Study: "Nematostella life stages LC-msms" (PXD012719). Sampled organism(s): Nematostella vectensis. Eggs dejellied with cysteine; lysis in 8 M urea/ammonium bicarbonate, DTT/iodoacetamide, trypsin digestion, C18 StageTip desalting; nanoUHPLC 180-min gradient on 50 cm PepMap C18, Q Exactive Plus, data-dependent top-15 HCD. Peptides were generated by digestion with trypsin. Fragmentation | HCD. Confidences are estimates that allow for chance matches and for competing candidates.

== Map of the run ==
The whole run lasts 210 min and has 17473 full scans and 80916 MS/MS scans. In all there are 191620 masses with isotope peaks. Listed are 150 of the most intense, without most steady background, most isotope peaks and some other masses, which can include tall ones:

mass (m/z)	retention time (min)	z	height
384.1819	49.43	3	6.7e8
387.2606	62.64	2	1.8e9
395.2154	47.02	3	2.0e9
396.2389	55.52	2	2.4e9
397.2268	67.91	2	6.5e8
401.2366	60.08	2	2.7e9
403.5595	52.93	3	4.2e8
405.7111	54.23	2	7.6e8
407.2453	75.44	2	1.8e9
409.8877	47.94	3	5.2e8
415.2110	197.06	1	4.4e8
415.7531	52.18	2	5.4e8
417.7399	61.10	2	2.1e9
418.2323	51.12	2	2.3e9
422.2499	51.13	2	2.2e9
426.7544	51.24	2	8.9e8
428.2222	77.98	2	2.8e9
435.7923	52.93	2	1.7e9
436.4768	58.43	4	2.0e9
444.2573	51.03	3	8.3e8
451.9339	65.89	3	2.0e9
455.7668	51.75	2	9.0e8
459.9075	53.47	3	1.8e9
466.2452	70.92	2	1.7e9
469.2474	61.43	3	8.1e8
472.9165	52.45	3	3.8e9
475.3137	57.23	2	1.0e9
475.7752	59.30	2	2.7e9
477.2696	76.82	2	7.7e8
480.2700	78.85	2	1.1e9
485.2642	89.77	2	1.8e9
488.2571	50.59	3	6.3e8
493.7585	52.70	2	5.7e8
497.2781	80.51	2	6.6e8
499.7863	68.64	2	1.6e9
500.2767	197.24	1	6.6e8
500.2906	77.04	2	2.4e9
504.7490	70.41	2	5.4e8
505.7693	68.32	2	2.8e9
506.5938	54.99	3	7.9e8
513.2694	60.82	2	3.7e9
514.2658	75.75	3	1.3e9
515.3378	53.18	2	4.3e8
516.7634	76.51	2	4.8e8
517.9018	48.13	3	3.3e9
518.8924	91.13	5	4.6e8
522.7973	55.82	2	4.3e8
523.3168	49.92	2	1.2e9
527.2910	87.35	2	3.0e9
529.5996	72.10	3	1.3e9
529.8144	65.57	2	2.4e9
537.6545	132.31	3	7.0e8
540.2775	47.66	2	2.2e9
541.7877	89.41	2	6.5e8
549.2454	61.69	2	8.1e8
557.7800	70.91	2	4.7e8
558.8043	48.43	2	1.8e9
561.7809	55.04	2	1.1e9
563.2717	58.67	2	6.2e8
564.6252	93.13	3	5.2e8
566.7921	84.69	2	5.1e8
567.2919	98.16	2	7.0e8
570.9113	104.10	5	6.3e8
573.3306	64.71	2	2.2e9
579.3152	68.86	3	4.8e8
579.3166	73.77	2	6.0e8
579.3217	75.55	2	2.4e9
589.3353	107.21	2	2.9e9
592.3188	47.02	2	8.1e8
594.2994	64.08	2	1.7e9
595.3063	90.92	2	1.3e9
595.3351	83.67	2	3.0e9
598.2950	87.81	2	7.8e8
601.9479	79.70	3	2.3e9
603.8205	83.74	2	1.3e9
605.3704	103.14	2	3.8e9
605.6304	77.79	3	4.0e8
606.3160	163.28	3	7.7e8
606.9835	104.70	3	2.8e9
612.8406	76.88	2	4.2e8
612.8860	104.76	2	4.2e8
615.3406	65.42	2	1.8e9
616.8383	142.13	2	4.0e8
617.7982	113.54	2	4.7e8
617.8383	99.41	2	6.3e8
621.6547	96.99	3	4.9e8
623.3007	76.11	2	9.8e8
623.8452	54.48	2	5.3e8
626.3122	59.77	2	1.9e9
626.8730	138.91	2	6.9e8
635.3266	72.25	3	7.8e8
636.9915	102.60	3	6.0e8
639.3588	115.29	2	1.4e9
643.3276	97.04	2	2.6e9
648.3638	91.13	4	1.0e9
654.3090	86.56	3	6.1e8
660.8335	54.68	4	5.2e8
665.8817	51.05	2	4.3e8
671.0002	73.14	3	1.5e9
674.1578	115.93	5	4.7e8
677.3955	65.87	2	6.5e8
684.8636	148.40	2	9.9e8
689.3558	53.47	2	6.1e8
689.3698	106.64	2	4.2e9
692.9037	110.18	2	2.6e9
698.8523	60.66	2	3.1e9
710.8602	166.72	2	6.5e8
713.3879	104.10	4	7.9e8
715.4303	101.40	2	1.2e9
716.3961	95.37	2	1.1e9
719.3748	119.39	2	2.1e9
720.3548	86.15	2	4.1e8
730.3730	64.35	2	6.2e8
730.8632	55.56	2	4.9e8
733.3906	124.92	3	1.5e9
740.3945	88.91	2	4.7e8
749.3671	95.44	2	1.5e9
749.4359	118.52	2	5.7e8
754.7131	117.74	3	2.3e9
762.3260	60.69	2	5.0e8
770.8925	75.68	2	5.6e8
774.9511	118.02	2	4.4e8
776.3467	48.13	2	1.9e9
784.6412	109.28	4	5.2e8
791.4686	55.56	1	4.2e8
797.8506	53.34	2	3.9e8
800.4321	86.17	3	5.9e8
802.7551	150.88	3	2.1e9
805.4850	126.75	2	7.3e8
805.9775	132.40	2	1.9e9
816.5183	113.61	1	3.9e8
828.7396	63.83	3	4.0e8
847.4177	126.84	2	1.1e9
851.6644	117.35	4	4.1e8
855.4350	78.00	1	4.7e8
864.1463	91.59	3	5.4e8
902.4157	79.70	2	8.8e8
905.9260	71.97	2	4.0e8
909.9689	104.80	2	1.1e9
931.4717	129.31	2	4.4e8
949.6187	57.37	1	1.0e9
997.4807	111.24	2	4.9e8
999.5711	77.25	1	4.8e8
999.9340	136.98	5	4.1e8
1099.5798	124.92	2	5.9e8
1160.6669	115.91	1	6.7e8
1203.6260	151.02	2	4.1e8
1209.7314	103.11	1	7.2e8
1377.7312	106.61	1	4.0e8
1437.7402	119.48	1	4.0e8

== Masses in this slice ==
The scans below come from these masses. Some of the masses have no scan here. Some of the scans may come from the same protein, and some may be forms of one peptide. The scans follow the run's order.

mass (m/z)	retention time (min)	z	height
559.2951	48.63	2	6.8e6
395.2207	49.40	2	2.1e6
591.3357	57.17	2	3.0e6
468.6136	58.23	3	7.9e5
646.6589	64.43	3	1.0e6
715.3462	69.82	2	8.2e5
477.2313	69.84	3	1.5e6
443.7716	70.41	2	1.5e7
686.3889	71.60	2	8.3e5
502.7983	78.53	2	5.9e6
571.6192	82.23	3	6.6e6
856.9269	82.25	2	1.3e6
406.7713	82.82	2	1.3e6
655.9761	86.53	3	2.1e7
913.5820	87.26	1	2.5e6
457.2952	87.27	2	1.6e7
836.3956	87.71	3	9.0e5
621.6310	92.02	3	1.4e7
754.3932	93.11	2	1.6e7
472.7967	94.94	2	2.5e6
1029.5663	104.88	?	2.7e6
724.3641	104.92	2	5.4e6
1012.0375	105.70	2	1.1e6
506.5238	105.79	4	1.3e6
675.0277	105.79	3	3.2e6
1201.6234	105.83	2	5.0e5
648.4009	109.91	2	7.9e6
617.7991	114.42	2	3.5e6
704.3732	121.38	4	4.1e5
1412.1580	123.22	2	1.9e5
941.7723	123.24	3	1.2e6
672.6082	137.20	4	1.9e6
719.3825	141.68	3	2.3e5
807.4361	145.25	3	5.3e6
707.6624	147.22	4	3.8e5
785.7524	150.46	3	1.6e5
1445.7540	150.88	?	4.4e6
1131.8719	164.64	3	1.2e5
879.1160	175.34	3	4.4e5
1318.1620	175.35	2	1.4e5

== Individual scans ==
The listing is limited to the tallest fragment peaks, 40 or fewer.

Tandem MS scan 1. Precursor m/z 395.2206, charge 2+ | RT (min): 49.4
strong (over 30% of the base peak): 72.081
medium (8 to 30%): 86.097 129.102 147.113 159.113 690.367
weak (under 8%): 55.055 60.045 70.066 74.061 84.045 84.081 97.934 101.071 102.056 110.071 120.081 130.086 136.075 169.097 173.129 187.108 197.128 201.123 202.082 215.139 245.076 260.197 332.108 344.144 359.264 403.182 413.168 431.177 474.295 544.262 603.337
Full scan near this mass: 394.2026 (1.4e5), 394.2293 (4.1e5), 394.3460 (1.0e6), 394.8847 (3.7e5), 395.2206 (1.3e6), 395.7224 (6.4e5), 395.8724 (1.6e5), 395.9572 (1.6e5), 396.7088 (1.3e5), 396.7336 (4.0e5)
First choice: VSEDVIK, near certain
Protein: D-3-phosphoglycerate dehydrogenase (NEMVEDRAFT_v1g170150, A7SFV8)
Fragment ions: 60.045: imm. S, 72.081: imm. V, 84.045: imm. E-H2O, 84.081: imm. K-NH3, 86.097: imm. L/I, 102.056: imm. E, 129.102: y1-H2O, 130.086: y1-NH3, 147.113: y1, 159.113: a2, 169.097: b2-H2O, 187.108: b2, 245.076: ED internal, 260.197: y2, 332.108: SED internal, 344.144: EDV internal, 359.264: y3, 403.182: a4, 413.168: b4-H2O, 431.177: b4, 474.295: y4, 603.337: y5, 690.367: y6

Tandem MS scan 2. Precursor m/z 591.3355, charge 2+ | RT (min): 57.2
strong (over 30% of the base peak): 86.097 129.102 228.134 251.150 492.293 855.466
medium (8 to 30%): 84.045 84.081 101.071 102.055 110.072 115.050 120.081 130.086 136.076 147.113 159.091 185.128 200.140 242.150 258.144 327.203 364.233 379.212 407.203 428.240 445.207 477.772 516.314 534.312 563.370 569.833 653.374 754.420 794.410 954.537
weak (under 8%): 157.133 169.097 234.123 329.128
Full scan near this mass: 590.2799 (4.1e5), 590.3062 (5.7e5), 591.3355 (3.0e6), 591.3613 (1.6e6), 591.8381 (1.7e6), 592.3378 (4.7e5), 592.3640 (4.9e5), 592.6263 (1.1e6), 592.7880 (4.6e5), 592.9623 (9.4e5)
First choice: [Carbamyl]-AIVTTHGALQK, very likely
Protein: D-3-phosphoglycerate dehydrogenase (NEMVEDRAFT_v1g170150, A7SFV8)
Fragment ions: 84.045: imm. Q-NH3, 84.081: imm. K-NH3, 86.097: imm. L/I, 101.071: imm. Q, 110.072: imm. H, 115.050: b1, 129.102: y1-H2O, 130.086: y1-NH3, 147.113: y1, 157.133: AL-CO internal, 185.128: AL internal, 200.140: a2, 228.134: b2, 242.150: LQ internal, 258.144: y2-NH3, 327.203: b3, 379.212: HGAL internal, 428.240: y8^2, 477.772: y9^2, 516.314: y5, 534.312: y10^2, 653.374: y6, 754.420: y7, 794.410: b8, 855.466: y8, 954.537: y9

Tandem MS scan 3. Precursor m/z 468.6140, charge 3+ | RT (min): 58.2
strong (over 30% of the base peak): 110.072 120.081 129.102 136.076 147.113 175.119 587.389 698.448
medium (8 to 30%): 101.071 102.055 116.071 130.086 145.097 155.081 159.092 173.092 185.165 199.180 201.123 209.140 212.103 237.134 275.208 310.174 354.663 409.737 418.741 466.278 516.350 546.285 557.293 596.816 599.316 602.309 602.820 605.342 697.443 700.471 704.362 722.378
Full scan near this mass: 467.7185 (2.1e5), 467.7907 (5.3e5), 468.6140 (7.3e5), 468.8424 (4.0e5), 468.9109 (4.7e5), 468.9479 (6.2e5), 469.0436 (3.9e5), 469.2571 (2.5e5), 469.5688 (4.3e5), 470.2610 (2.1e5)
First choice: KIDEAFLAIQKK, near certain
Protein: C2H2-type domain-containing protein (NEMVEDRAFT_v1g243796, A7S9P2)
Fragment ions: 101.071: imm. Q, 102.055: imm. E, 120.081: imm. F, 129.102: y1-H2O, 130.086: y1-NH3, 147.113: y1, 275.208: y2, 516.350: y4, 557.293: b5, 587.389: y5, 700.471: y6, 704.362: b6

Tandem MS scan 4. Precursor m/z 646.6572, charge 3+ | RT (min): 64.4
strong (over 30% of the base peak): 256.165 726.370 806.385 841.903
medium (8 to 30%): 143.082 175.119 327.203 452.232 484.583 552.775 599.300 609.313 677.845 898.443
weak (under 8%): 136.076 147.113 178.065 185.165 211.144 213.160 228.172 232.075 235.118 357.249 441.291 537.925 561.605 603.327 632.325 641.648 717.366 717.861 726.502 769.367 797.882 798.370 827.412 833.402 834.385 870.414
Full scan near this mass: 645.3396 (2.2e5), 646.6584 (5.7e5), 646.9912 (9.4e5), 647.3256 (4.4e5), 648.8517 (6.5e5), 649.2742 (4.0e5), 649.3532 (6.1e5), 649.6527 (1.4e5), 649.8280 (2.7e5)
First choice: [Carbamyl]-VIAC[Carbamidomethyl]PHLGASTEEAQRR, very likely
Protein: D-3-phosphoglycerate dehydrogenase (NEMVEDRAFT_v1g170150, A7SFV8)
Fragment ions: 143.082: b1, 175.119: y1, 228.172: a2, 232.075: AC[Carbamidomethyl] internal, 235.118: PH internal, 256.165: b2, 327.203: b3, 537.925: y14^3, 552.775: y10^2, 561.605: y15^3, 599.300: y16^3, 609.313: y11^2, 677.845: y12^2, 717.366: y13-H2O^2, 717.861: y13-NH3^2, 726.370: y13^2, 806.385: y14^2, 841.903: y15^2, 898.443: y16^2

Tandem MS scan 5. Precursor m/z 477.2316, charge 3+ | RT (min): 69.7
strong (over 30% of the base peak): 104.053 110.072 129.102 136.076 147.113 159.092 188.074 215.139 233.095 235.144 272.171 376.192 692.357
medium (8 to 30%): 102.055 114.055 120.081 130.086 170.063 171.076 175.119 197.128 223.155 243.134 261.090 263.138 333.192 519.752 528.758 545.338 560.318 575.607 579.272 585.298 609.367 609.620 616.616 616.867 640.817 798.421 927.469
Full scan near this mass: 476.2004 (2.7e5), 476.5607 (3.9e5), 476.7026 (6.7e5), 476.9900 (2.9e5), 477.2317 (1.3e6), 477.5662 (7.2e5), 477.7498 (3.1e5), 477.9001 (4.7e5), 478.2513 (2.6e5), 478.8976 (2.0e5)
First choice: MELEETHNIWK, near certain
Protein: NADH dehydrogenase [ubiquinone] 1 alpha subcomplex subunit 6 (NEMVEDRAFT_v1g193830, A7SUW1)
Fragment ions: 102.055: imm. E, 104.053: imm. M, 110.072: imm. H, 129.102: y1-H2O, 130.086: y1-NH3, 147.113: y1, 159.092: imm. W, 215.139: EL-CO internal, 233.095: a2, 243.134: EL internal, 261.090: b2, 333.192: y2, 519.752: y8-H2O^2, 528.758: y8^2, 560.318: y4, 585.298: y9^2, 640.817: y10-H2O^2, 798.421: y6, 927.469: y7

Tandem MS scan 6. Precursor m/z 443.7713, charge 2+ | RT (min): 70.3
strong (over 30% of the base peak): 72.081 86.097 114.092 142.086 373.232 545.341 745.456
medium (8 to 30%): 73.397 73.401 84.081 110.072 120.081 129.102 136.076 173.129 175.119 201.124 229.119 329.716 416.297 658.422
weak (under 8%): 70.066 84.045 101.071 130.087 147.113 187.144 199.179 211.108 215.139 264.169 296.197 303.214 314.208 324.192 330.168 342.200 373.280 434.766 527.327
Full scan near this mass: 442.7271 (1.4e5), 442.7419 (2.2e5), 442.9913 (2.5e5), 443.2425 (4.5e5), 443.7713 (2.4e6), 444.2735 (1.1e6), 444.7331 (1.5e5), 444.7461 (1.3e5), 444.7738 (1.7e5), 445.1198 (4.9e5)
First choice: [Acetyl]-VSLELKR, near certain
Protein: D-3-phosphoglycerate dehydrogenase (NEMVEDRAFT_v1g170150, A7SFV8)
Fragment ions: 72.081: imm. V, 84.045: imm. E-H2O, 84.081: imm. K-NH3, 86.097: imm. L/I, 114.092: a1, 142.086: b1, 175.119: y1, 201.124: a2, 211.108: b2-H2O, 229.119: b2, 264.169: y4-H2O^2, 303.214: y2, 314.208: a3, 324.192: b3-H2O, 329.716: y5^2, 330.168: SLE internal, 342.200: b3, 373.232: y6^2, 416.297: y3, 434.766: p-H2O^2, 527.327: y4-H2O, 545.341: y4, 658.422: y5, 745.456: y6

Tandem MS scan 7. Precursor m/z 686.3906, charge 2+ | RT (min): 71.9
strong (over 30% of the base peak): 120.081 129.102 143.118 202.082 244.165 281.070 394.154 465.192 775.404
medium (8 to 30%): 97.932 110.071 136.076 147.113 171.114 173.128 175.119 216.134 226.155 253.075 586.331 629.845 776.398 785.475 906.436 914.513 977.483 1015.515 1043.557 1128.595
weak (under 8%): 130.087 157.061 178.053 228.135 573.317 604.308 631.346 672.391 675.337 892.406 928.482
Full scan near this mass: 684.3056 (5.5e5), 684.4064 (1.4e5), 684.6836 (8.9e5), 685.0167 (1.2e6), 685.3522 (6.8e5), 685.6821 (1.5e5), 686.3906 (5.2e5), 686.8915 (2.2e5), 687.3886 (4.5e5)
First choice: LSKEELVSEIPK, near certain
Protein: D-3-phosphoglycerate dehydrogenase (NEMVEDRAFT_v1g170150, A7SFV8)
Fragment ions: 129.102: y1-H2O, 130.087: y1-NH3, 147.113: y1, 173.128: a2, 226.155: y2-H2O, 244.165: y2, 573.317: y5, 586.331: y10^2, 629.845: y11^2, 672.391: y6, 785.475: y7, 914.513: y8, 1015.515: b9, 1043.557: y9, 1128.595: b10

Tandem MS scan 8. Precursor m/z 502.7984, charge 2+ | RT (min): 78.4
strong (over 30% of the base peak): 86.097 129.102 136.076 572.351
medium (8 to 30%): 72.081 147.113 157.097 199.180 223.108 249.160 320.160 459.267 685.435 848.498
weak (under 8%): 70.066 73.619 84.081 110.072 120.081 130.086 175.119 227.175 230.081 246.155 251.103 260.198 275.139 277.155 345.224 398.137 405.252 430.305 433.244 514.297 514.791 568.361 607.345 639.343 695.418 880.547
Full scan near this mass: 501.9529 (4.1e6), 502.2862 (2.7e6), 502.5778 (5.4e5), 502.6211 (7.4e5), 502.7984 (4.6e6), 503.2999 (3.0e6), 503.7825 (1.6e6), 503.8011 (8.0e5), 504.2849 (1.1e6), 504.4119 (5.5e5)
First choice: GVYILNVAR, near certain
Protein: D-3-phosphoglycerate dehydrogenase (NEMVEDRAFT_v1g170150, A7SFV8)
Fragment ions: 72.081: imm. V, 86.097: imm. L/I, 129.102: a2, 136.076: imm. Y, 157.097: b2, 175.119: y1, 199.180: IL-CO internal, 227.175: IL internal, 246.155: y2, 249.160: YI-CO internal, 277.155: YI internal, 320.160: b3, 345.224: y3, 405.252: a4, 433.244: b4, 459.267: y4, 572.351: y5, 685.435: y6, 848.498: y7

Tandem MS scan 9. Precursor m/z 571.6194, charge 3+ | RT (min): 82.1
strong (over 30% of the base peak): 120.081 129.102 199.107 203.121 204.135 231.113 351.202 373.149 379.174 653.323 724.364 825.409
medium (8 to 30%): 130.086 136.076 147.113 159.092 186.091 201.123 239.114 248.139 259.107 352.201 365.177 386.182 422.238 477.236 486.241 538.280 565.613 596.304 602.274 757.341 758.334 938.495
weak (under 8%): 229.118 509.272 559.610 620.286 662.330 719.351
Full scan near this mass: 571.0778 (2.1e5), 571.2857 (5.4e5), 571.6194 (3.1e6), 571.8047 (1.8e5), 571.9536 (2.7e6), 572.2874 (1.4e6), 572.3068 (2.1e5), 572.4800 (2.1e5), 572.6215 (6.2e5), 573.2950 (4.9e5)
First choice: QFNFTHITAGSSAFGK, near certain
Protein: Electron transfer flavoprotein subunit alpha (NEMVEDRAFT_v1g181047, A7RR94)
Fragment ions: 120.081: imm. F, 129.102: y1-H2O, 130.086: y1-NH3, 147.113: y1, 204.135: y2, 239.114: TH internal, 248.139: a2, 259.107: b2-NH3, 351.202: y3, 352.201: THI internal, 373.149: b3-NH3, 379.174: b6-H2O^2, 386.182: FTH internal, 422.238: y4, 486.241: b8-H2O^2, 509.272: y5, 538.280: y11^2, 565.613: p-H2O^3, 596.304: y6, 620.286: b5-H2O, 653.323: y7, 662.330: y13^2, 719.351: y14^2, 724.364: y8, 757.341: b6-H2O, 758.334: b6-NH3, 825.409: y9, 938.495: y10

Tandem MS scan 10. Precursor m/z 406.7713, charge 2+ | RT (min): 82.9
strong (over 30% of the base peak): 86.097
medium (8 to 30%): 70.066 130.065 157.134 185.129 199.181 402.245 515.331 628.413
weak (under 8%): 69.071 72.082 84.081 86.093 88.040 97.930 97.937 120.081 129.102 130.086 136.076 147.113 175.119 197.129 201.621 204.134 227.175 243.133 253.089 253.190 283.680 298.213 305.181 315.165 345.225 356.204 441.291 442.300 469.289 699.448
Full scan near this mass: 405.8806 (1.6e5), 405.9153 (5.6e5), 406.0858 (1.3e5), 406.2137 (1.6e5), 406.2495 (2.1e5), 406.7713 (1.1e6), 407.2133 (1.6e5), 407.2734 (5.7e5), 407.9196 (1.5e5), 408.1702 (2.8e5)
First choice: LAIIGLGR, near certain
Protein: D-3-phosphoglycerate dehydrogenase (NEMVEDRAFT_v1g170150, A7SFV8)
Fragment ions: 86.097: imm. L/I, 157.134: a2, 175.119: y1, 185.129: b2, 199.181: II-CO internal, 227.175: II internal, 298.213: b3, 345.225: y3, 402.245: y4, 515.331: y5, 628.413: y6, 699.448: y7

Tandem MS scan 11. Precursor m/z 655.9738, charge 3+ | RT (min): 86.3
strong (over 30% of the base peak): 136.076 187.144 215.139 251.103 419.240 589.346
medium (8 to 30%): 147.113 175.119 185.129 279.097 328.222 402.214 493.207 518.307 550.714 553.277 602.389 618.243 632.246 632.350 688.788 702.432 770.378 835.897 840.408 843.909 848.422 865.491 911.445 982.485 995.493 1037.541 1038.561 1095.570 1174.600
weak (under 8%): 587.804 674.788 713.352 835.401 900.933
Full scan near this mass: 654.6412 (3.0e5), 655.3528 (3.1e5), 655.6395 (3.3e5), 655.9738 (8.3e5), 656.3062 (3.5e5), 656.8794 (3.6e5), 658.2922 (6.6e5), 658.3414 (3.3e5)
First choice: DYFNNHHGDYLAVPFR isolated at M+1, near certain
Protein: Thioredoxin domain-containing protein (NEMVEDRAFT_v1g246117, A7SM08)
Fragment ions: 136.076: imm. Y, 175.119: y1, 185.129: LA internal, 251.103: a2, 279.097: b2, 402.214: y3-NH3, 419.240: y3, 518.307: y4, 550.714: b9^2, 587.804: y10^2, 589.346: y5, 632.246: b10^2, 688.788: b11^2, 702.432: y6, 713.352: y12^2, 770.378: y13^2, 835.401: y14-NH3^2, 835.897: y14-NH3^2 iso1, 843.909: y14^2, 865.491: y7, 1037.541: y9, 1174.600: y10

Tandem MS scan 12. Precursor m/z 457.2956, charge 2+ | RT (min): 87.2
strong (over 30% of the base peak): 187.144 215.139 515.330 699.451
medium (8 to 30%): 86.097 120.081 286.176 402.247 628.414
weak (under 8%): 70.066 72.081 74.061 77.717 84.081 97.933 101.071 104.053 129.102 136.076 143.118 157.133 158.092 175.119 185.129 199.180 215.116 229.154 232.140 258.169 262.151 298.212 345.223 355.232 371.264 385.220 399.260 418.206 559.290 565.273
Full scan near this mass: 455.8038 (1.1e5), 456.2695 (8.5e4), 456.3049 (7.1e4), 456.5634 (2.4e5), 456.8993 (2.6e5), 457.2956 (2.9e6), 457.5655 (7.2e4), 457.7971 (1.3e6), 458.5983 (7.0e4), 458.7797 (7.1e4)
Relative to scan 10, the neutral mass is about 101.05 Da heavier. Recurring here: scan 10's y1, y3, y4, y5, y6 and y7. Moved by the same mass: scan 10's b2 to 286.176 (b3 here), b3 to 399.260 (b4 here).
First choice: TLAIIGLGR, near certain
Protein: D-3-phosphoglycerate dehydrogenase (NEMVEDRAFT_v1g170150, A7SFV8)
Fragment ions: 74.061: a1, 86.097: imm. L/I, 157.133: LA-CO internal, 158.092: y1-NH3, 175.119: y1, 185.129: LA internal, 187.144: a2, 215.116: y2-NH3, 215.139: b2, 232.140: y2, 258.169: y5^2, 286.176: b3, 298.212: LAI internal, 345.223: y3, 355.232: AIIG internal, 371.264: a4, 385.220: y4-NH3, 399.260: b4, 402.247: y4, 515.330: y5, 628.414: y6, 699.451: y7

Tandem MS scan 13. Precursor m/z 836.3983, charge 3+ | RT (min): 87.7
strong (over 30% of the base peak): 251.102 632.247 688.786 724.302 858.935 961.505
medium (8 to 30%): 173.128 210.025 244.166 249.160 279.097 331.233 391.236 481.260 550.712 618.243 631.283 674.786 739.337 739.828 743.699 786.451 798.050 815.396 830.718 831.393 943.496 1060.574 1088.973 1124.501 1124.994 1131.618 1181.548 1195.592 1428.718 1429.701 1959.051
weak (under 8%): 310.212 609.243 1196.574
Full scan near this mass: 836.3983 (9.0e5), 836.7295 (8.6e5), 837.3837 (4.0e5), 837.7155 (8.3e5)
First choice: DYFNNHHGDYLAVPFRDDALK, near certain
Protein: Thioredoxin domain-containing protein (NEMVEDRAFT_v1g246117, A7SM08)
Fragment ions: 251.102: a2, 279.097: b2, 331.233: y3, 481.260: y8^2, 550.712: b9^2, 631.283: PFRDD internal, 632.247: b10^2, 688.786: b11^2, 724.302: b12^2, 743.699: y19^3, 798.050: y20^3, 830.718: p-NH3^3, 858.935: y15^2, 943.496: y8-H2O, 961.505: y8, 1060.574: y9, 1088.973: b18^2, 1124.501: b19^2, 1124.994: b19^2 iso1, 1131.618: y10, 1196.574: y20^2

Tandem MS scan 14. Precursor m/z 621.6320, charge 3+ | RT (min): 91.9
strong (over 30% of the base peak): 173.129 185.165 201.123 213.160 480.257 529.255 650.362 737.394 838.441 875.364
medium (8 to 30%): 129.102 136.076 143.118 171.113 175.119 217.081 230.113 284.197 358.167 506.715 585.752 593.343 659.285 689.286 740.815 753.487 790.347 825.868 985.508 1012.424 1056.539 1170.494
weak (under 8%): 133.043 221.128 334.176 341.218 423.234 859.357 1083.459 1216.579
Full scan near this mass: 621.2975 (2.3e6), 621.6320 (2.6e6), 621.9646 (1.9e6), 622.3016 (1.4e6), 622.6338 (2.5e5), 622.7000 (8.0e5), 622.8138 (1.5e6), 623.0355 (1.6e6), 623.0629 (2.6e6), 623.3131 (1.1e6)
First choice: VIAVYFSAHWC[Carbamidomethyl]PPC[Carbamidomethyl]R, near certain
Protein: Thioredoxin domain-containing protein (NEMVEDRAFT_v1g246117, A7SM08)
Fragment ions: 133.043: imm. C(cam), 136.076: imm. Y, 143.118: AV-CO internal, 171.113: AV internal, 175.119: y1, 185.165: a2, 213.160: b2, 284.197: b3, 334.176: AVY internal, 506.715: y7^2, 529.255: y4, 585.752: y9^2, 659.285: y10^2, 689.286: y5, 740.815: y11^2, 790.347: y12^2, 825.868: y13^2, 875.364: y6, 1012.424: y7, 1083.459: y8, 1170.494: y9

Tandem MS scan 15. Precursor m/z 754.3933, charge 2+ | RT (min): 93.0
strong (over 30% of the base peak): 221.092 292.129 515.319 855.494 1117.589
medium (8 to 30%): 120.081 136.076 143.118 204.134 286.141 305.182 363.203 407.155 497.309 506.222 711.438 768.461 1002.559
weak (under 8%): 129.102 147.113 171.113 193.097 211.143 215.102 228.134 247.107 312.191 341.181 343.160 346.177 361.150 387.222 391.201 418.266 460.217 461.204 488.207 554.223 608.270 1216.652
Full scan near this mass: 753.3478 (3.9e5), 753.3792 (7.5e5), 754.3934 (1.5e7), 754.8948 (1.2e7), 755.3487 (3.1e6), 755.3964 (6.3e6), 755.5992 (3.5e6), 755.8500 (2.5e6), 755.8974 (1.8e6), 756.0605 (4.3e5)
First choice: YGAVDFSGPVPLTGK, near certain
Protein: D-3-phosphoglycerate dehydrogenase (NEMVEDRAFT_v1g170150, A7SFV8)
Fragment ions: 120.081: imm. F, 129.102: y1-H2O, 136.076: imm. Y, 143.118: AV-CO internal, 147.113: y1, 171.113: AV internal, 193.097: a2, 204.134: y2, 211.143: PL internal, 215.102: VD internal, 221.092: b2, 228.134: GAV internal, 286.141: AVD internal, 292.129: b3, 305.182: y3, 312.191: PLT internal, 341.181: SGPV internal, 343.160: GAVD internal, 363.203: a4, 391.201: b4, 407.155: DFSG internal, 418.266: y4, 497.309: y5-H2O, 506.222: b5, 515.319: y5, 711.438: y7, 768.461: y8, 855.494: y9, 1002.559: y10, 1117.589: y11, 1216.652: y12

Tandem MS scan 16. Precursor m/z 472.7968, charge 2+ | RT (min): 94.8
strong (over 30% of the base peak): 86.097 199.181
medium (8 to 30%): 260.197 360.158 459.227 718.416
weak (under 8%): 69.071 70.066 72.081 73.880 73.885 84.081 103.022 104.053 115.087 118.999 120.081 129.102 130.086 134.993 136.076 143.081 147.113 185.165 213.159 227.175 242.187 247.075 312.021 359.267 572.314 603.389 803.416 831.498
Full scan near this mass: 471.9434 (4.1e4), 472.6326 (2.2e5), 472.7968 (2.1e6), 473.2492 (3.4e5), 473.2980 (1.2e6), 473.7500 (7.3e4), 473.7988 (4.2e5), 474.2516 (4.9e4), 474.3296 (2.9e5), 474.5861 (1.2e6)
First choice: IIDMLVIK, near certain
Protein: NADH dehydrogenase [ubiquinone] 1 alpha subcomplex subunit 6 (NEMVEDRAFT_v1g193830, A7SUW1)
Fragment ions: 72.081: imm. V, 84.081: imm. K-NH3, 86.097: imm. L/I, 104.053: imm. M, 129.102: y1-H2O, 130.086: y1-NH3, 147.113: y1, 185.165: LV-CO internal, 199.181: a2, 213.159: LV internal, 227.175: b2, 242.187: y2-H2O, 247.075: DM internal, 260.197: y2, 359.267: y3, 360.158: IDM internal, 459.227: DMLV internal, 603.389: y5, 718.416: y6, 831.498: y7

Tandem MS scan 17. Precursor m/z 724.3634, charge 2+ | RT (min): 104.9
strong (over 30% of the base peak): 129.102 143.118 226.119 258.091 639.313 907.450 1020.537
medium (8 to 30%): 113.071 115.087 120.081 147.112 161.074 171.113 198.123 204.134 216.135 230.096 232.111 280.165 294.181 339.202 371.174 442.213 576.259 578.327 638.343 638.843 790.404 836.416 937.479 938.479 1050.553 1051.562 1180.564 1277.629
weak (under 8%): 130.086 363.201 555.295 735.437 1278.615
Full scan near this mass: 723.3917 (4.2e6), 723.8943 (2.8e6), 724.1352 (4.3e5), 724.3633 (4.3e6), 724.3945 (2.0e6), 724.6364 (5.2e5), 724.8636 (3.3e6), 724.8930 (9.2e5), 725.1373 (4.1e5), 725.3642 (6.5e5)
First choice: GIPC[Carbamidomethyl]LAIFNEEGK, near certain
Protein: Thioredoxin domain-containing protein (NEMVEDRAFT_v1g246117, A7SM08)
Fragment ions: 120.081: imm. F, 129.102: y1-H2O, 130.086: y1-NH3, 143.118: a2, 147.112: y1, 171.113: b2, 204.134: y2, 371.174: IPC[Carbamidomethyl] internal, 442.213: PC[Carbamidomethyl]LA internal, 555.295: PC[Carbamidomethyl]LAI internal, 576.259: y5, 639.313: y11^2, 836.416: y7, 907.450: y8, 1020.537: y9, 1180.564: y10, 1277.629: y11

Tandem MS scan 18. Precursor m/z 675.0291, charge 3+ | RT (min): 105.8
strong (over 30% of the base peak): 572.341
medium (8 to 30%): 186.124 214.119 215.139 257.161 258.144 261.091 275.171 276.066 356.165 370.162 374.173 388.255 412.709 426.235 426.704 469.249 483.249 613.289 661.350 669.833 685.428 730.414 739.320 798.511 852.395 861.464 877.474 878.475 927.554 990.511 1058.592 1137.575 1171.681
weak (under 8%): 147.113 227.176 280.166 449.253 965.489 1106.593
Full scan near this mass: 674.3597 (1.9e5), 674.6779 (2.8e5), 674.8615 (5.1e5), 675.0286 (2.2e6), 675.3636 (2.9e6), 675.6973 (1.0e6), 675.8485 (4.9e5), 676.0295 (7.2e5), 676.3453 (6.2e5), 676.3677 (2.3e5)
First choice: DC[Carbamidomethyl]KPTHLLMEIIPSLQK, near certain
Protein: D-3-phosphoglycerate dehydrogenase (NEMVEDRAFT_v1g170150, A7SFV8)
Fragment ions: 147.113: y1, 227.176: LL internal, 257.161: y2-H2O, 258.144: y2-NH3, 261.091: ME internal, 275.171: y2, 276.066: b2, 356.165: LME-H2O internal, 370.162: b6^2, 374.173: LME internal, 388.255: y3, 426.235: PSLQ internal, 426.704: b7^2, 449.253: PTHL internal, 483.249: b8^2, 572.341: y5, 613.289: b10^2, 669.833: b11^2, 685.428: y6, 739.320: b6, 798.511: y7, 852.395: b7, 927.554: y8, 965.489: b8, 1058.592: y9, 1171.681: y10
Apparently also in the isolation window: NVFESLTGDLAGK/2 at m/z 675.85, with 214.119: b2, 661.350: y7, 861.464: y9, 990.511: y10, 1137.575: y11

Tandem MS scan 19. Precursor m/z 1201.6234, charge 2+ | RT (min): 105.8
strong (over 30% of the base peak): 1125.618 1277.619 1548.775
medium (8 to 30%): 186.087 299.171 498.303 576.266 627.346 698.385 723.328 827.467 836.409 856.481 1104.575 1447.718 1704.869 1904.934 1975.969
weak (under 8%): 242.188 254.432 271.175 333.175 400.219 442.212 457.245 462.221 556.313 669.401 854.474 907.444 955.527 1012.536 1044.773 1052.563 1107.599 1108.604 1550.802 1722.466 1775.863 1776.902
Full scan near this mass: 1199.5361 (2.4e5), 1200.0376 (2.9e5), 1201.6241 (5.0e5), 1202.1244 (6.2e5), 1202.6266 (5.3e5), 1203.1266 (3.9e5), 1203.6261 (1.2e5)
Compared with scan 17, this peptide measures about 954.52 Da heavier. The peaks in common include scan 17's y5, y7, y8 and y11. Shifted by that mass: that scan's b2 to 1125.618 (b12 here).
First choice: NALKAEAGVTGIPC[Carbamidomethyl]LAIFNEEGK, near certain
Protein: Thioredoxin domain-containing protein (NEMVEDRAFT_v1g246117, A7SM08)
Fragment ions: 186.087: b2, 242.188: LK internal, 271.175: a3, 299.171: b3, 333.175: y3, 400.219: KAEA internal, 442.212: PC[Carbamidomethyl]LA internal, 462.221: y4, 498.303: b5, 576.266: y5, 627.346: b6, 698.385: b7, 723.328: y6, 836.409: y7, 854.474: b9, 907.444: y8, 955.527: b10, 1012.536: b11, 1107.599: b12-H2O, 1108.604: b12-NH3, 1125.618: b12, 1277.619: y11, 1447.718: y13, 1548.775: y14, 1704.869: y16, 1904.934: y18, 1975.969: y19

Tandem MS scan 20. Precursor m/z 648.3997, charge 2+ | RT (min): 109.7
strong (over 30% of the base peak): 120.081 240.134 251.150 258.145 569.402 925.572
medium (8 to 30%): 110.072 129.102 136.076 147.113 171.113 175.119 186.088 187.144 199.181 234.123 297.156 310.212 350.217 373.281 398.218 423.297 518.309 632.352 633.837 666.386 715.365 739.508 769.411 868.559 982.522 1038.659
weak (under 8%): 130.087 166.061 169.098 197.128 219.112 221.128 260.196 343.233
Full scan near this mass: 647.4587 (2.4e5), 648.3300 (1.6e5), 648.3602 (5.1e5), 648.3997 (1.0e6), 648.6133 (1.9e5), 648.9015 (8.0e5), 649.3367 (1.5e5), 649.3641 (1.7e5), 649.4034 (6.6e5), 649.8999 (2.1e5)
First choice: GSIIGEGIPVLLK, near certain
Protein: D-3-phosphoglycerate dehydrogenase (NEMVEDRAFT_v1g170150, A7SFV8)
Fragment ions: 129.102: y1-H2O, 130.087: y1-NH3, 147.113: y1, 171.113: IG internal, 197.128: PV internal, 240.134: b3-H2O, 258.145: b3, 260.196: y2, 310.212: IPV internal, 373.281: y3, 423.297: IPVL internal, 569.402: y5, 739.508: y7, 925.572: y9, 1038.659: y10

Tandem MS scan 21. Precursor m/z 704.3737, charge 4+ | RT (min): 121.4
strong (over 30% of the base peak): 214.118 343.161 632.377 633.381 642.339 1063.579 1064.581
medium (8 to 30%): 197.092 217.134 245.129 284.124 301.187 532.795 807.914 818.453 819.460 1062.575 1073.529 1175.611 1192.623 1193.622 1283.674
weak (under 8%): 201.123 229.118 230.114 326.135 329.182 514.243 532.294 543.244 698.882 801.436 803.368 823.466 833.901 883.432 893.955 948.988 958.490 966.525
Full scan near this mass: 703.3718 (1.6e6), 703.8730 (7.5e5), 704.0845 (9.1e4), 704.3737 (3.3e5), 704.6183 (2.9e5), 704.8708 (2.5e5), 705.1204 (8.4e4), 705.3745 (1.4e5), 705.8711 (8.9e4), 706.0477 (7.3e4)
First choice: TAGVIVDMLQTASMIPLSGDSSHSLKR, very likely
Protein: Ragulator complex protein LAMTOR4 homolog (v1g232793, A7S6M8)
Fragment ions: 230.114: b3, 301.187: a4, 329.182: b4, 642.339: y12^2, 698.882: y13^2, 807.914: y15^2, 893.955: y17^2, 948.988: y18-H2O^2, 1073.529: y10, 1283.674: y12

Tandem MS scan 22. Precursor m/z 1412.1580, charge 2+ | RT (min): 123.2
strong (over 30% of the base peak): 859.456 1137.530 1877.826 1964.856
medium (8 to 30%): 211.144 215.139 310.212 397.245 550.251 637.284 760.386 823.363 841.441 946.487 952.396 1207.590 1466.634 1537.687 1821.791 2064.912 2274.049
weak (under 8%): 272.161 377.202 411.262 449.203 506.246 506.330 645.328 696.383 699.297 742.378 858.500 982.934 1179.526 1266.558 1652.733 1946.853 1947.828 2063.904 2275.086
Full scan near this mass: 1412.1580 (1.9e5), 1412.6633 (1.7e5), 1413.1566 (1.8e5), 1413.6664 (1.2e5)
First choice: TIGYDPLVSPQDAAESNIEWMETEK, near certain
Protein: D-3-phosphoglycerate dehydrogenase (NEMVEDRAFT_v1g170150, A7SFV8)
Fragment ions: 211.144: PL internal, 215.139: b2, 272.161: b3, 310.212: PLV internal, 377.202: y3, 397.245: PLVS internal, 449.203: IGYD internal, 506.246: y4, 550.251: b5, 637.284: y5, 742.378: b7-H2O, 760.386: b7, 823.363: y6, 841.441: b8-H2O, 859.456: b8, 946.487: b9, 952.396: y7, 982.934: y17^2, 1137.530: y20^2, 1179.526: y9, 1266.558: y10, 1466.634: y12, 1537.687: y13, 1652.733: y14, 1877.826: y16, 1946.853: y17-H2O, 1947.828: y17-NH3, 1964.856: y17, 2063.904: y18, 2064.912: y18 iso1, 2274.049: y20

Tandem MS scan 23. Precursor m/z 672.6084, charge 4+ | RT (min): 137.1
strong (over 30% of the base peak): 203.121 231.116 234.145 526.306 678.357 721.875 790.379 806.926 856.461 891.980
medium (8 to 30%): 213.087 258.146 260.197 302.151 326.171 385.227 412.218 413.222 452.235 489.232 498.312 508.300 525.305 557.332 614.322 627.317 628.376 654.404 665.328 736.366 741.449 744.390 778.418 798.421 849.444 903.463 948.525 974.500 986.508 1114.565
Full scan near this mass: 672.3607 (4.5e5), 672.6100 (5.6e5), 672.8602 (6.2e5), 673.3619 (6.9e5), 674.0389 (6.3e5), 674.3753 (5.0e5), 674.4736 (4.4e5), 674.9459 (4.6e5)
First choice: MVAPDLYIAVGISGAIQHLAGMKDSK isolated at M+2, near certain
Protein: Electron transfer flavoprotein subunit alpha (NEMVEDRAFT_v1g181047, A7RR94)
Fragment ions: 203.121: a2, 213.087: PD internal, 231.116: b2, 234.145: y2, 258.146: GIS internal, 302.151: b3, 326.171: PDL internal, 489.232: PDLY internal, 627.317: b6, 665.328: y6, 678.357: y13^2, 721.875: y14^2, 736.366: y7, 778.418: y15^2, 790.379: b7, 806.926: y16^2, 849.444: y8, 856.461: y17^2, 891.980: y18^2, 903.463: b8, 948.525: y19^2, 974.500: b9, 986.508: y9, 1114.565: y10

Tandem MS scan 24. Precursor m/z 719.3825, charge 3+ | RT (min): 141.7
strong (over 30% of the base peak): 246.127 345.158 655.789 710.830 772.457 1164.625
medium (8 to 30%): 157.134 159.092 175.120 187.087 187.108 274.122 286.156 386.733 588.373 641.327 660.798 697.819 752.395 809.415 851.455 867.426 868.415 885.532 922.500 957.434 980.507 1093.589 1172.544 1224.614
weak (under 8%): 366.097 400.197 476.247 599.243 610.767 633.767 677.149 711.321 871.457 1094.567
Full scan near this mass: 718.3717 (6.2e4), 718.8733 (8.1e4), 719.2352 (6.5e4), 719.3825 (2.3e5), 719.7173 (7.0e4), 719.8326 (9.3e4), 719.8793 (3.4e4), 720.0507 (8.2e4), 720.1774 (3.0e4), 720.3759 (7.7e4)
First choice: VWNIEEWSQVLPSVGATLK, very likely
Protein: COMM domain-containing protein (NEMVEDRAFT_v1g182498, A7RVQ2)
Fragment ions: 159.092: imm. W, 286.156: b2, 386.733: y8^2, 400.197: b3, 588.373: y6, 772.457: y8, 885.532: y9, 957.434: b7, 1172.544: b9

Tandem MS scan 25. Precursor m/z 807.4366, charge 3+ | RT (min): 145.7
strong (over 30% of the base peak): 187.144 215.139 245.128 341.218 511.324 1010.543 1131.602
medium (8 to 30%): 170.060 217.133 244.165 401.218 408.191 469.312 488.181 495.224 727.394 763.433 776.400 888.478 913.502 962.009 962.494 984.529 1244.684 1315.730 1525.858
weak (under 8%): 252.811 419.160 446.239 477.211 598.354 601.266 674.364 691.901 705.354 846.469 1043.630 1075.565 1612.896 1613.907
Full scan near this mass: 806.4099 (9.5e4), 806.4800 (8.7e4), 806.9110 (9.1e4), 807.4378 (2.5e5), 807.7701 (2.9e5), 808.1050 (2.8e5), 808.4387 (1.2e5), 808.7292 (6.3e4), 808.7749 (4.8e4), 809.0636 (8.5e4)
First choice: no reliable match

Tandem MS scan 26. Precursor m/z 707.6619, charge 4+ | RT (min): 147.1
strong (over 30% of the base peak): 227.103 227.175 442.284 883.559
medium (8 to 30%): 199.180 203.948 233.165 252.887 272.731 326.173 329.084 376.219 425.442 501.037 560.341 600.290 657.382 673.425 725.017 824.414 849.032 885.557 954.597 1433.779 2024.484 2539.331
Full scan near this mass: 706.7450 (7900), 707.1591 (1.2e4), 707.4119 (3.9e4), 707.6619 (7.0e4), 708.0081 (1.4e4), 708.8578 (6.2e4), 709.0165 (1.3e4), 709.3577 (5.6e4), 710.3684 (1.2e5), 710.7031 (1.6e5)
First choice: ILVAQNDAYKGFLPEVLAPLILATQK isolated at M+2, very likely
Protein: Electron transfer flavoprotein subunit alpha (NEMVEDRAFT_v1g181047, A7RR94)
Fragment ions: 199.180: a2, 227.103: PE internal, 227.175: b2, 326.173: PEV internal, 376.219: y3, 442.284: y8^2, 560.341: y5, 673.425: y6, 883.559: y8, 954.597: y9, 1433.779: b13

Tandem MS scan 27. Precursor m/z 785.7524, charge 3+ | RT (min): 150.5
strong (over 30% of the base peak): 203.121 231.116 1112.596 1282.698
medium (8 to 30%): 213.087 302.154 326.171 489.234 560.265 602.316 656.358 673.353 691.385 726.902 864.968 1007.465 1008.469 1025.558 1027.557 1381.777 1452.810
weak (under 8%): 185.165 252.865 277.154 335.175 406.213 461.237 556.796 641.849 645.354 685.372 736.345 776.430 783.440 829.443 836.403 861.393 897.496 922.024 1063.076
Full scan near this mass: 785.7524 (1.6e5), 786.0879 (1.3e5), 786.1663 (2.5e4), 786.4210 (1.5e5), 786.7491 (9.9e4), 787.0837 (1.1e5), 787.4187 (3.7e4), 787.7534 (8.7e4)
First choice: MVAPDLYIAVGISGAIQHLAGMK, very likely
Protein: Electron transfer flavoprotein subunit alpha (NEMVEDRAFT_v1g181047, A7RR94)
Fragment ions: 203.121: a2, 213.087: PD internal, 231.116: b2, 277.154: LY internal, 302.154: b3, 326.171: PDL internal, 335.175: y3, 406.213: y4, 489.234: PDLY internal, 556.796: y11^2, 602.316: PDLYI internal, 641.849: y13^2, 656.358: y6, 673.353: PDLYIA internal, 685.372: y20^3, 691.385: y14^2, 726.902: y15^2, 783.440: y16^2, 864.968: y17^2, 897.496: y8, 1025.558: y10, 1027.557: y20^2, 1063.076: y21^2, 1112.596: y11, 1282.698: y13, 1381.777: y14, 1452.810: y15

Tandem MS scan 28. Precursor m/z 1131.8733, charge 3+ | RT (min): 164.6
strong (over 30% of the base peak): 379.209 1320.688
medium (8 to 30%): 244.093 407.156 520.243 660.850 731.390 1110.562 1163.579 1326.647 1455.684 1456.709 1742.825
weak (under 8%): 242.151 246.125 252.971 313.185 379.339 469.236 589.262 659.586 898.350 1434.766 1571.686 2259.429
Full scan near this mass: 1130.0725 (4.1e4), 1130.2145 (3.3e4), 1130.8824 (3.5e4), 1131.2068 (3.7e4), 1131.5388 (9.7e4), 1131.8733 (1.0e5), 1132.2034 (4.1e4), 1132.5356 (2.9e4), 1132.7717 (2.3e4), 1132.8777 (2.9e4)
First choice: YDANYDGVIQMSELAQC[Carbamidomethyl]LPLEENFLVGFR isolated at M+2, toss-up
Protein: EF-hand domain-containing protein (NEMVEDRAFT_v1g236565, A7RRJ5), if the peptide is right
Fragment ions: 242.151: IQ internal, 244.093: EN internal, 313.185: LAQ internal, 379.209: y3, 660.850: y11^2, 898.350: b8, 1110.562: y9, 1320.688: y11, 1455.684: y25-H2O^2

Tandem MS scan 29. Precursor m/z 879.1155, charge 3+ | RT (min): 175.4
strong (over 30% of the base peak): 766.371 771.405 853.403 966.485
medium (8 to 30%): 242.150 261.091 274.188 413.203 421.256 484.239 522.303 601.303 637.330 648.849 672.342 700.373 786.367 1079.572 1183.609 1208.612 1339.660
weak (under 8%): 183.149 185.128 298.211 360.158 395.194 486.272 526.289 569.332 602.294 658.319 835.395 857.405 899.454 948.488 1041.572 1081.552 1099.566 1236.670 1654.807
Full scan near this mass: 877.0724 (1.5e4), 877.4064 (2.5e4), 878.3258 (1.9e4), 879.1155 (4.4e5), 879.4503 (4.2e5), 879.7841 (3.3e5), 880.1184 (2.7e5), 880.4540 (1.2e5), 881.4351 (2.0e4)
First choice: VAAMLDVAPLSDIMEILSEDTFVR, near certain
Protein: Electron transfer flavoprotein subunit alpha (NEMVEDRAFT_v1g181047, A7RR94)
Fragment ions: 242.150: b3, 261.091: ME internal, 274.188: y2, 360.158: MLD internal, 413.203: PLSD internal, 421.256: y3, 486.272: b5, 522.303: y4, 526.289: PLSDI internal, 601.303: b6, 637.330: y5, 700.373: b7, 766.371: y6, 771.405: b8, 835.395: y7-H2O, 853.403: y7, 948.488: y8-H2O, 966.485: y8, 1079.572: y9, 1183.609: b12, 1208.612: y10, 1339.660: y11, 1654.807: y14

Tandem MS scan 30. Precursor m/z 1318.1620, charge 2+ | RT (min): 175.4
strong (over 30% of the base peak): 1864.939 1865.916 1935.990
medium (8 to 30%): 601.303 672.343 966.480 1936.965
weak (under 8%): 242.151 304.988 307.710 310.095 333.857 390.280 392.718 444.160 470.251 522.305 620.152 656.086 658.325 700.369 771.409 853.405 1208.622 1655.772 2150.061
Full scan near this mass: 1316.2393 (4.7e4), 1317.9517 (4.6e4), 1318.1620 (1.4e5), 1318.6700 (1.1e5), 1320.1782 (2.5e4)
The same neutral mass as scan 29, in a different charge state and at about the same time. Recurring here: that scan's b3, b6, b7, b8, y4, y7, y8 and y10.
First choice: VAAMLDVAPLSDIMEILSEDTFVR, very likely
Protein: Electron transfer flavoprotein subunit alpha (NEMVEDRAFT_v1g181047, A7RR94)
Fragment ions: 242.151: b3, 522.305: y4, 601.303: b6, 700.369: b7, 771.409: b8, 853.405: y7, 966.480: y8, 1208.622: y10, 1864.939: y16, 1935.990: y17, 2150.061: y19

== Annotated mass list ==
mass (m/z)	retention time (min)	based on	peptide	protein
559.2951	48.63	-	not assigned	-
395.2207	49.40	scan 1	VSEDVIK	D-3-phosphoglycerate dehydrogenase (A7SFV8)
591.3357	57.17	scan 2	[Carbamyl]-AIVTTHGALQK	D-3-phosphoglycerate dehydrogenase (A7SFV8)
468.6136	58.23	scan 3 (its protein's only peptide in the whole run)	KIDEAFLAIQKK	C2H2-type domain-containing protein (A7S9P2) (rests on one peptide)
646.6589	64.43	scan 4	[Carbamyl]-VIAC[Carbamidomethyl]PHLGASTEEAQRR	D-3-phosphoglycerate dehydrogenase (A7SFV8)
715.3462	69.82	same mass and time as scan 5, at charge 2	MELEETHNIWK	NADH dehydrogenase [ubiquinone] 1 alpha subcomplex subunit 6 (A7SUW1)
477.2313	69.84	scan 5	MELEETHNIWK	NADH dehydrogenase [ubiquinone] 1 alpha subcomplex subunit 6 (A7SUW1)
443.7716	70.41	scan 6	[Acetyl]-VSLELKR	D-3-phosphoglycerate dehydrogenase (A7SFV8)
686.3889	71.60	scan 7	LSKEELVSEIPK	D-3-phosphoglycerate dehydrogenase (A7SFV8)
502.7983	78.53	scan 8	GVYILNVAR	D-3-phosphoglycerate dehydrogenase (A7SFV8)
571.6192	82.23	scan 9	QFNFTHITAGSSAFGK	Electron transfer flavoprotein subunit alpha (A7RR94)
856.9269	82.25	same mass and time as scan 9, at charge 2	QFNFTHITAGSSAFGK	Electron transfer flavoprotein subunit alpha (A7RR94)
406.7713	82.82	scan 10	LAIIGLGR	D-3-phosphoglycerate dehydrogenase (A7SFV8)
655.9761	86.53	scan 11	DYFNNHHGDYLAVPFR isolated at M+1	Thioredoxin domain-containing protein (A7SM08)
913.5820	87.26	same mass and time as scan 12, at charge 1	TLAIIGLGR	D-3-phosphoglycerate dehydrogenase (A7SFV8)
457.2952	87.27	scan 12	TLAIIGLGR	D-3-phosphoglycerate dehydrogenase (A7SFV8)
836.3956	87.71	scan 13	DYFNNHHGDYLAVPFRDDALK	Thioredoxin domain-containing protein (A7SM08)
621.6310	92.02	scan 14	VIAVYFSAHWC[Carbamidomethyl]PPC[Carbamidomethyl]R	Thioredoxin domain-containing protein (A7SM08)
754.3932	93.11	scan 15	YGAVDFSGPVPLTGK	D-3-phosphoglycerate dehydrogenase (A7SFV8)
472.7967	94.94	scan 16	IIDMLVIK	NADH dehydrogenase [ubiquinone] 1 alpha subcomplex subunit 6 (A7SUW1)
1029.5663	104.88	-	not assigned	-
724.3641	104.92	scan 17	GIPC[Carbamidomethyl]LAIFNEEGK	Thioredoxin domain-containing protein (A7SM08)
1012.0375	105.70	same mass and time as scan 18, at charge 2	DC[Carbamidomethyl]KPTHLLMEIIPSLQK	D-3-phosphoglycerate dehydrogenase (A7SFV8)
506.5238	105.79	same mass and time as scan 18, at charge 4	DC[Carbamidomethyl]KPTHLLMEIIPSLQK	D-3-phosphoglycerate dehydrogenase (A7SFV8)
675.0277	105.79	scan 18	DC[Carbamidomethyl]KPTHLLMEIIPSLQK	D-3-phosphoglycerate dehydrogenase (A7SFV8)
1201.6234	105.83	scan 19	NALKAEAGVTGIPC[Carbamidomethyl]LAIFNEEGK	Thioredoxin domain-containing protein (A7SM08)
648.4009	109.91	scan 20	GSIIGEGIPVLLK	D-3-phosphoglycerate dehydrogenase (A7SFV8)
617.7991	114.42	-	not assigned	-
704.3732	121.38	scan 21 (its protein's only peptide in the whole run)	TAGVIVDMLQTASMIPLSGDSSHSLKR	v1g232793 (rests on one peptide)
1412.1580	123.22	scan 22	TIGYDPLVSPQDAAESNIEWMETEK	D-3-phosphoglycerate dehydrogenase (A7SFV8)
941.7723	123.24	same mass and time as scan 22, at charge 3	TIGYDPLVSPQDAAESNIEWMETEK	D-3-phosphoglycerate dehydrogenase (A7SFV8)
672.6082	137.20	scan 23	MVAPDLYIAVGISGAIQHLAGMKDSK isolated at M+2	Electron transfer flavoprotein subunit alpha (A7RR94)
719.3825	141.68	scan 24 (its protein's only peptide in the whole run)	VWNIEEWSQVLPSVGATLK	COMM domain-containing protein (A7RVQ2) (rests on one peptide)
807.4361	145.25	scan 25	not assigned	-
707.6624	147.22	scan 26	ILVAQNDAYKGFLPEVLAPLILATQK isolated at M+2	Electron transfer flavoprotein subunit alpha (A7RR94)
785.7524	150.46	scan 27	MVAPDLYIAVGISGAIQHLAGMK	Electron transfer flavoprotein subunit alpha (A7RR94)
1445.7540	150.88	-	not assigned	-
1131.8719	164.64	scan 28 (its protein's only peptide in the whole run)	YDANYDGVIQMSELAQC[Carbamidomethyl]LPLEENFLVGFR isolated at M+2 (uncertain)	EF-hand domain-containing protein (A7RRJ5), if the peptide is right (rests on one peptide)
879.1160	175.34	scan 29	VAAMLDVAPLSDIMEILSEDTFVR	Electron transfer flavoprotein subunit alpha (A7RR94)
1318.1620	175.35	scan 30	VAAMLDVAPLSDIMEILSEDTFVR	Electron transfer flavoprotein subunit alpha (A7RR94)

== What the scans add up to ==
- Scans 1, 2, 4, 6, 7, 8, 10, 12, 15, 18, 20 and 22: 12 peptides of D-3-phosphoglycerate dehydrogenase (NEMVEDRAFT_v1g170150, A7SFV8). These scans cover residues 2-8, 36-47, 59-65, 147-155, 171-195, 228-236, 280-296, 355-365, 428-455 and 463-479 of its 487 residues.
- Scans 5 and 16: 2 peptides of NADH dehydrogenase [ubiquinone] 1 alpha subcomplex subunit 6 (NEMVEDRAFT_v1g193830, A7SUW1). These scans cover residues 76-83 and 86-96 of its 125 residues.
- Scans 9, 23, 26, 27, 29 and 30: 5 peptides of Electron transfer flavoprotein subunit alpha (NEMVEDRAFT_v1g181047, A7RR94). These scans cover residues 83-124, 130-153 and 277-302 of its 338 residues.
- Scans 11, 13, 14, 17 and 19: 5 peptides of Thioredoxin domain-containing protein (NEMVEDRAFT_v1g246117, A7SM08). These scans cover residues 38-52 and 88-131 of its 159 residues.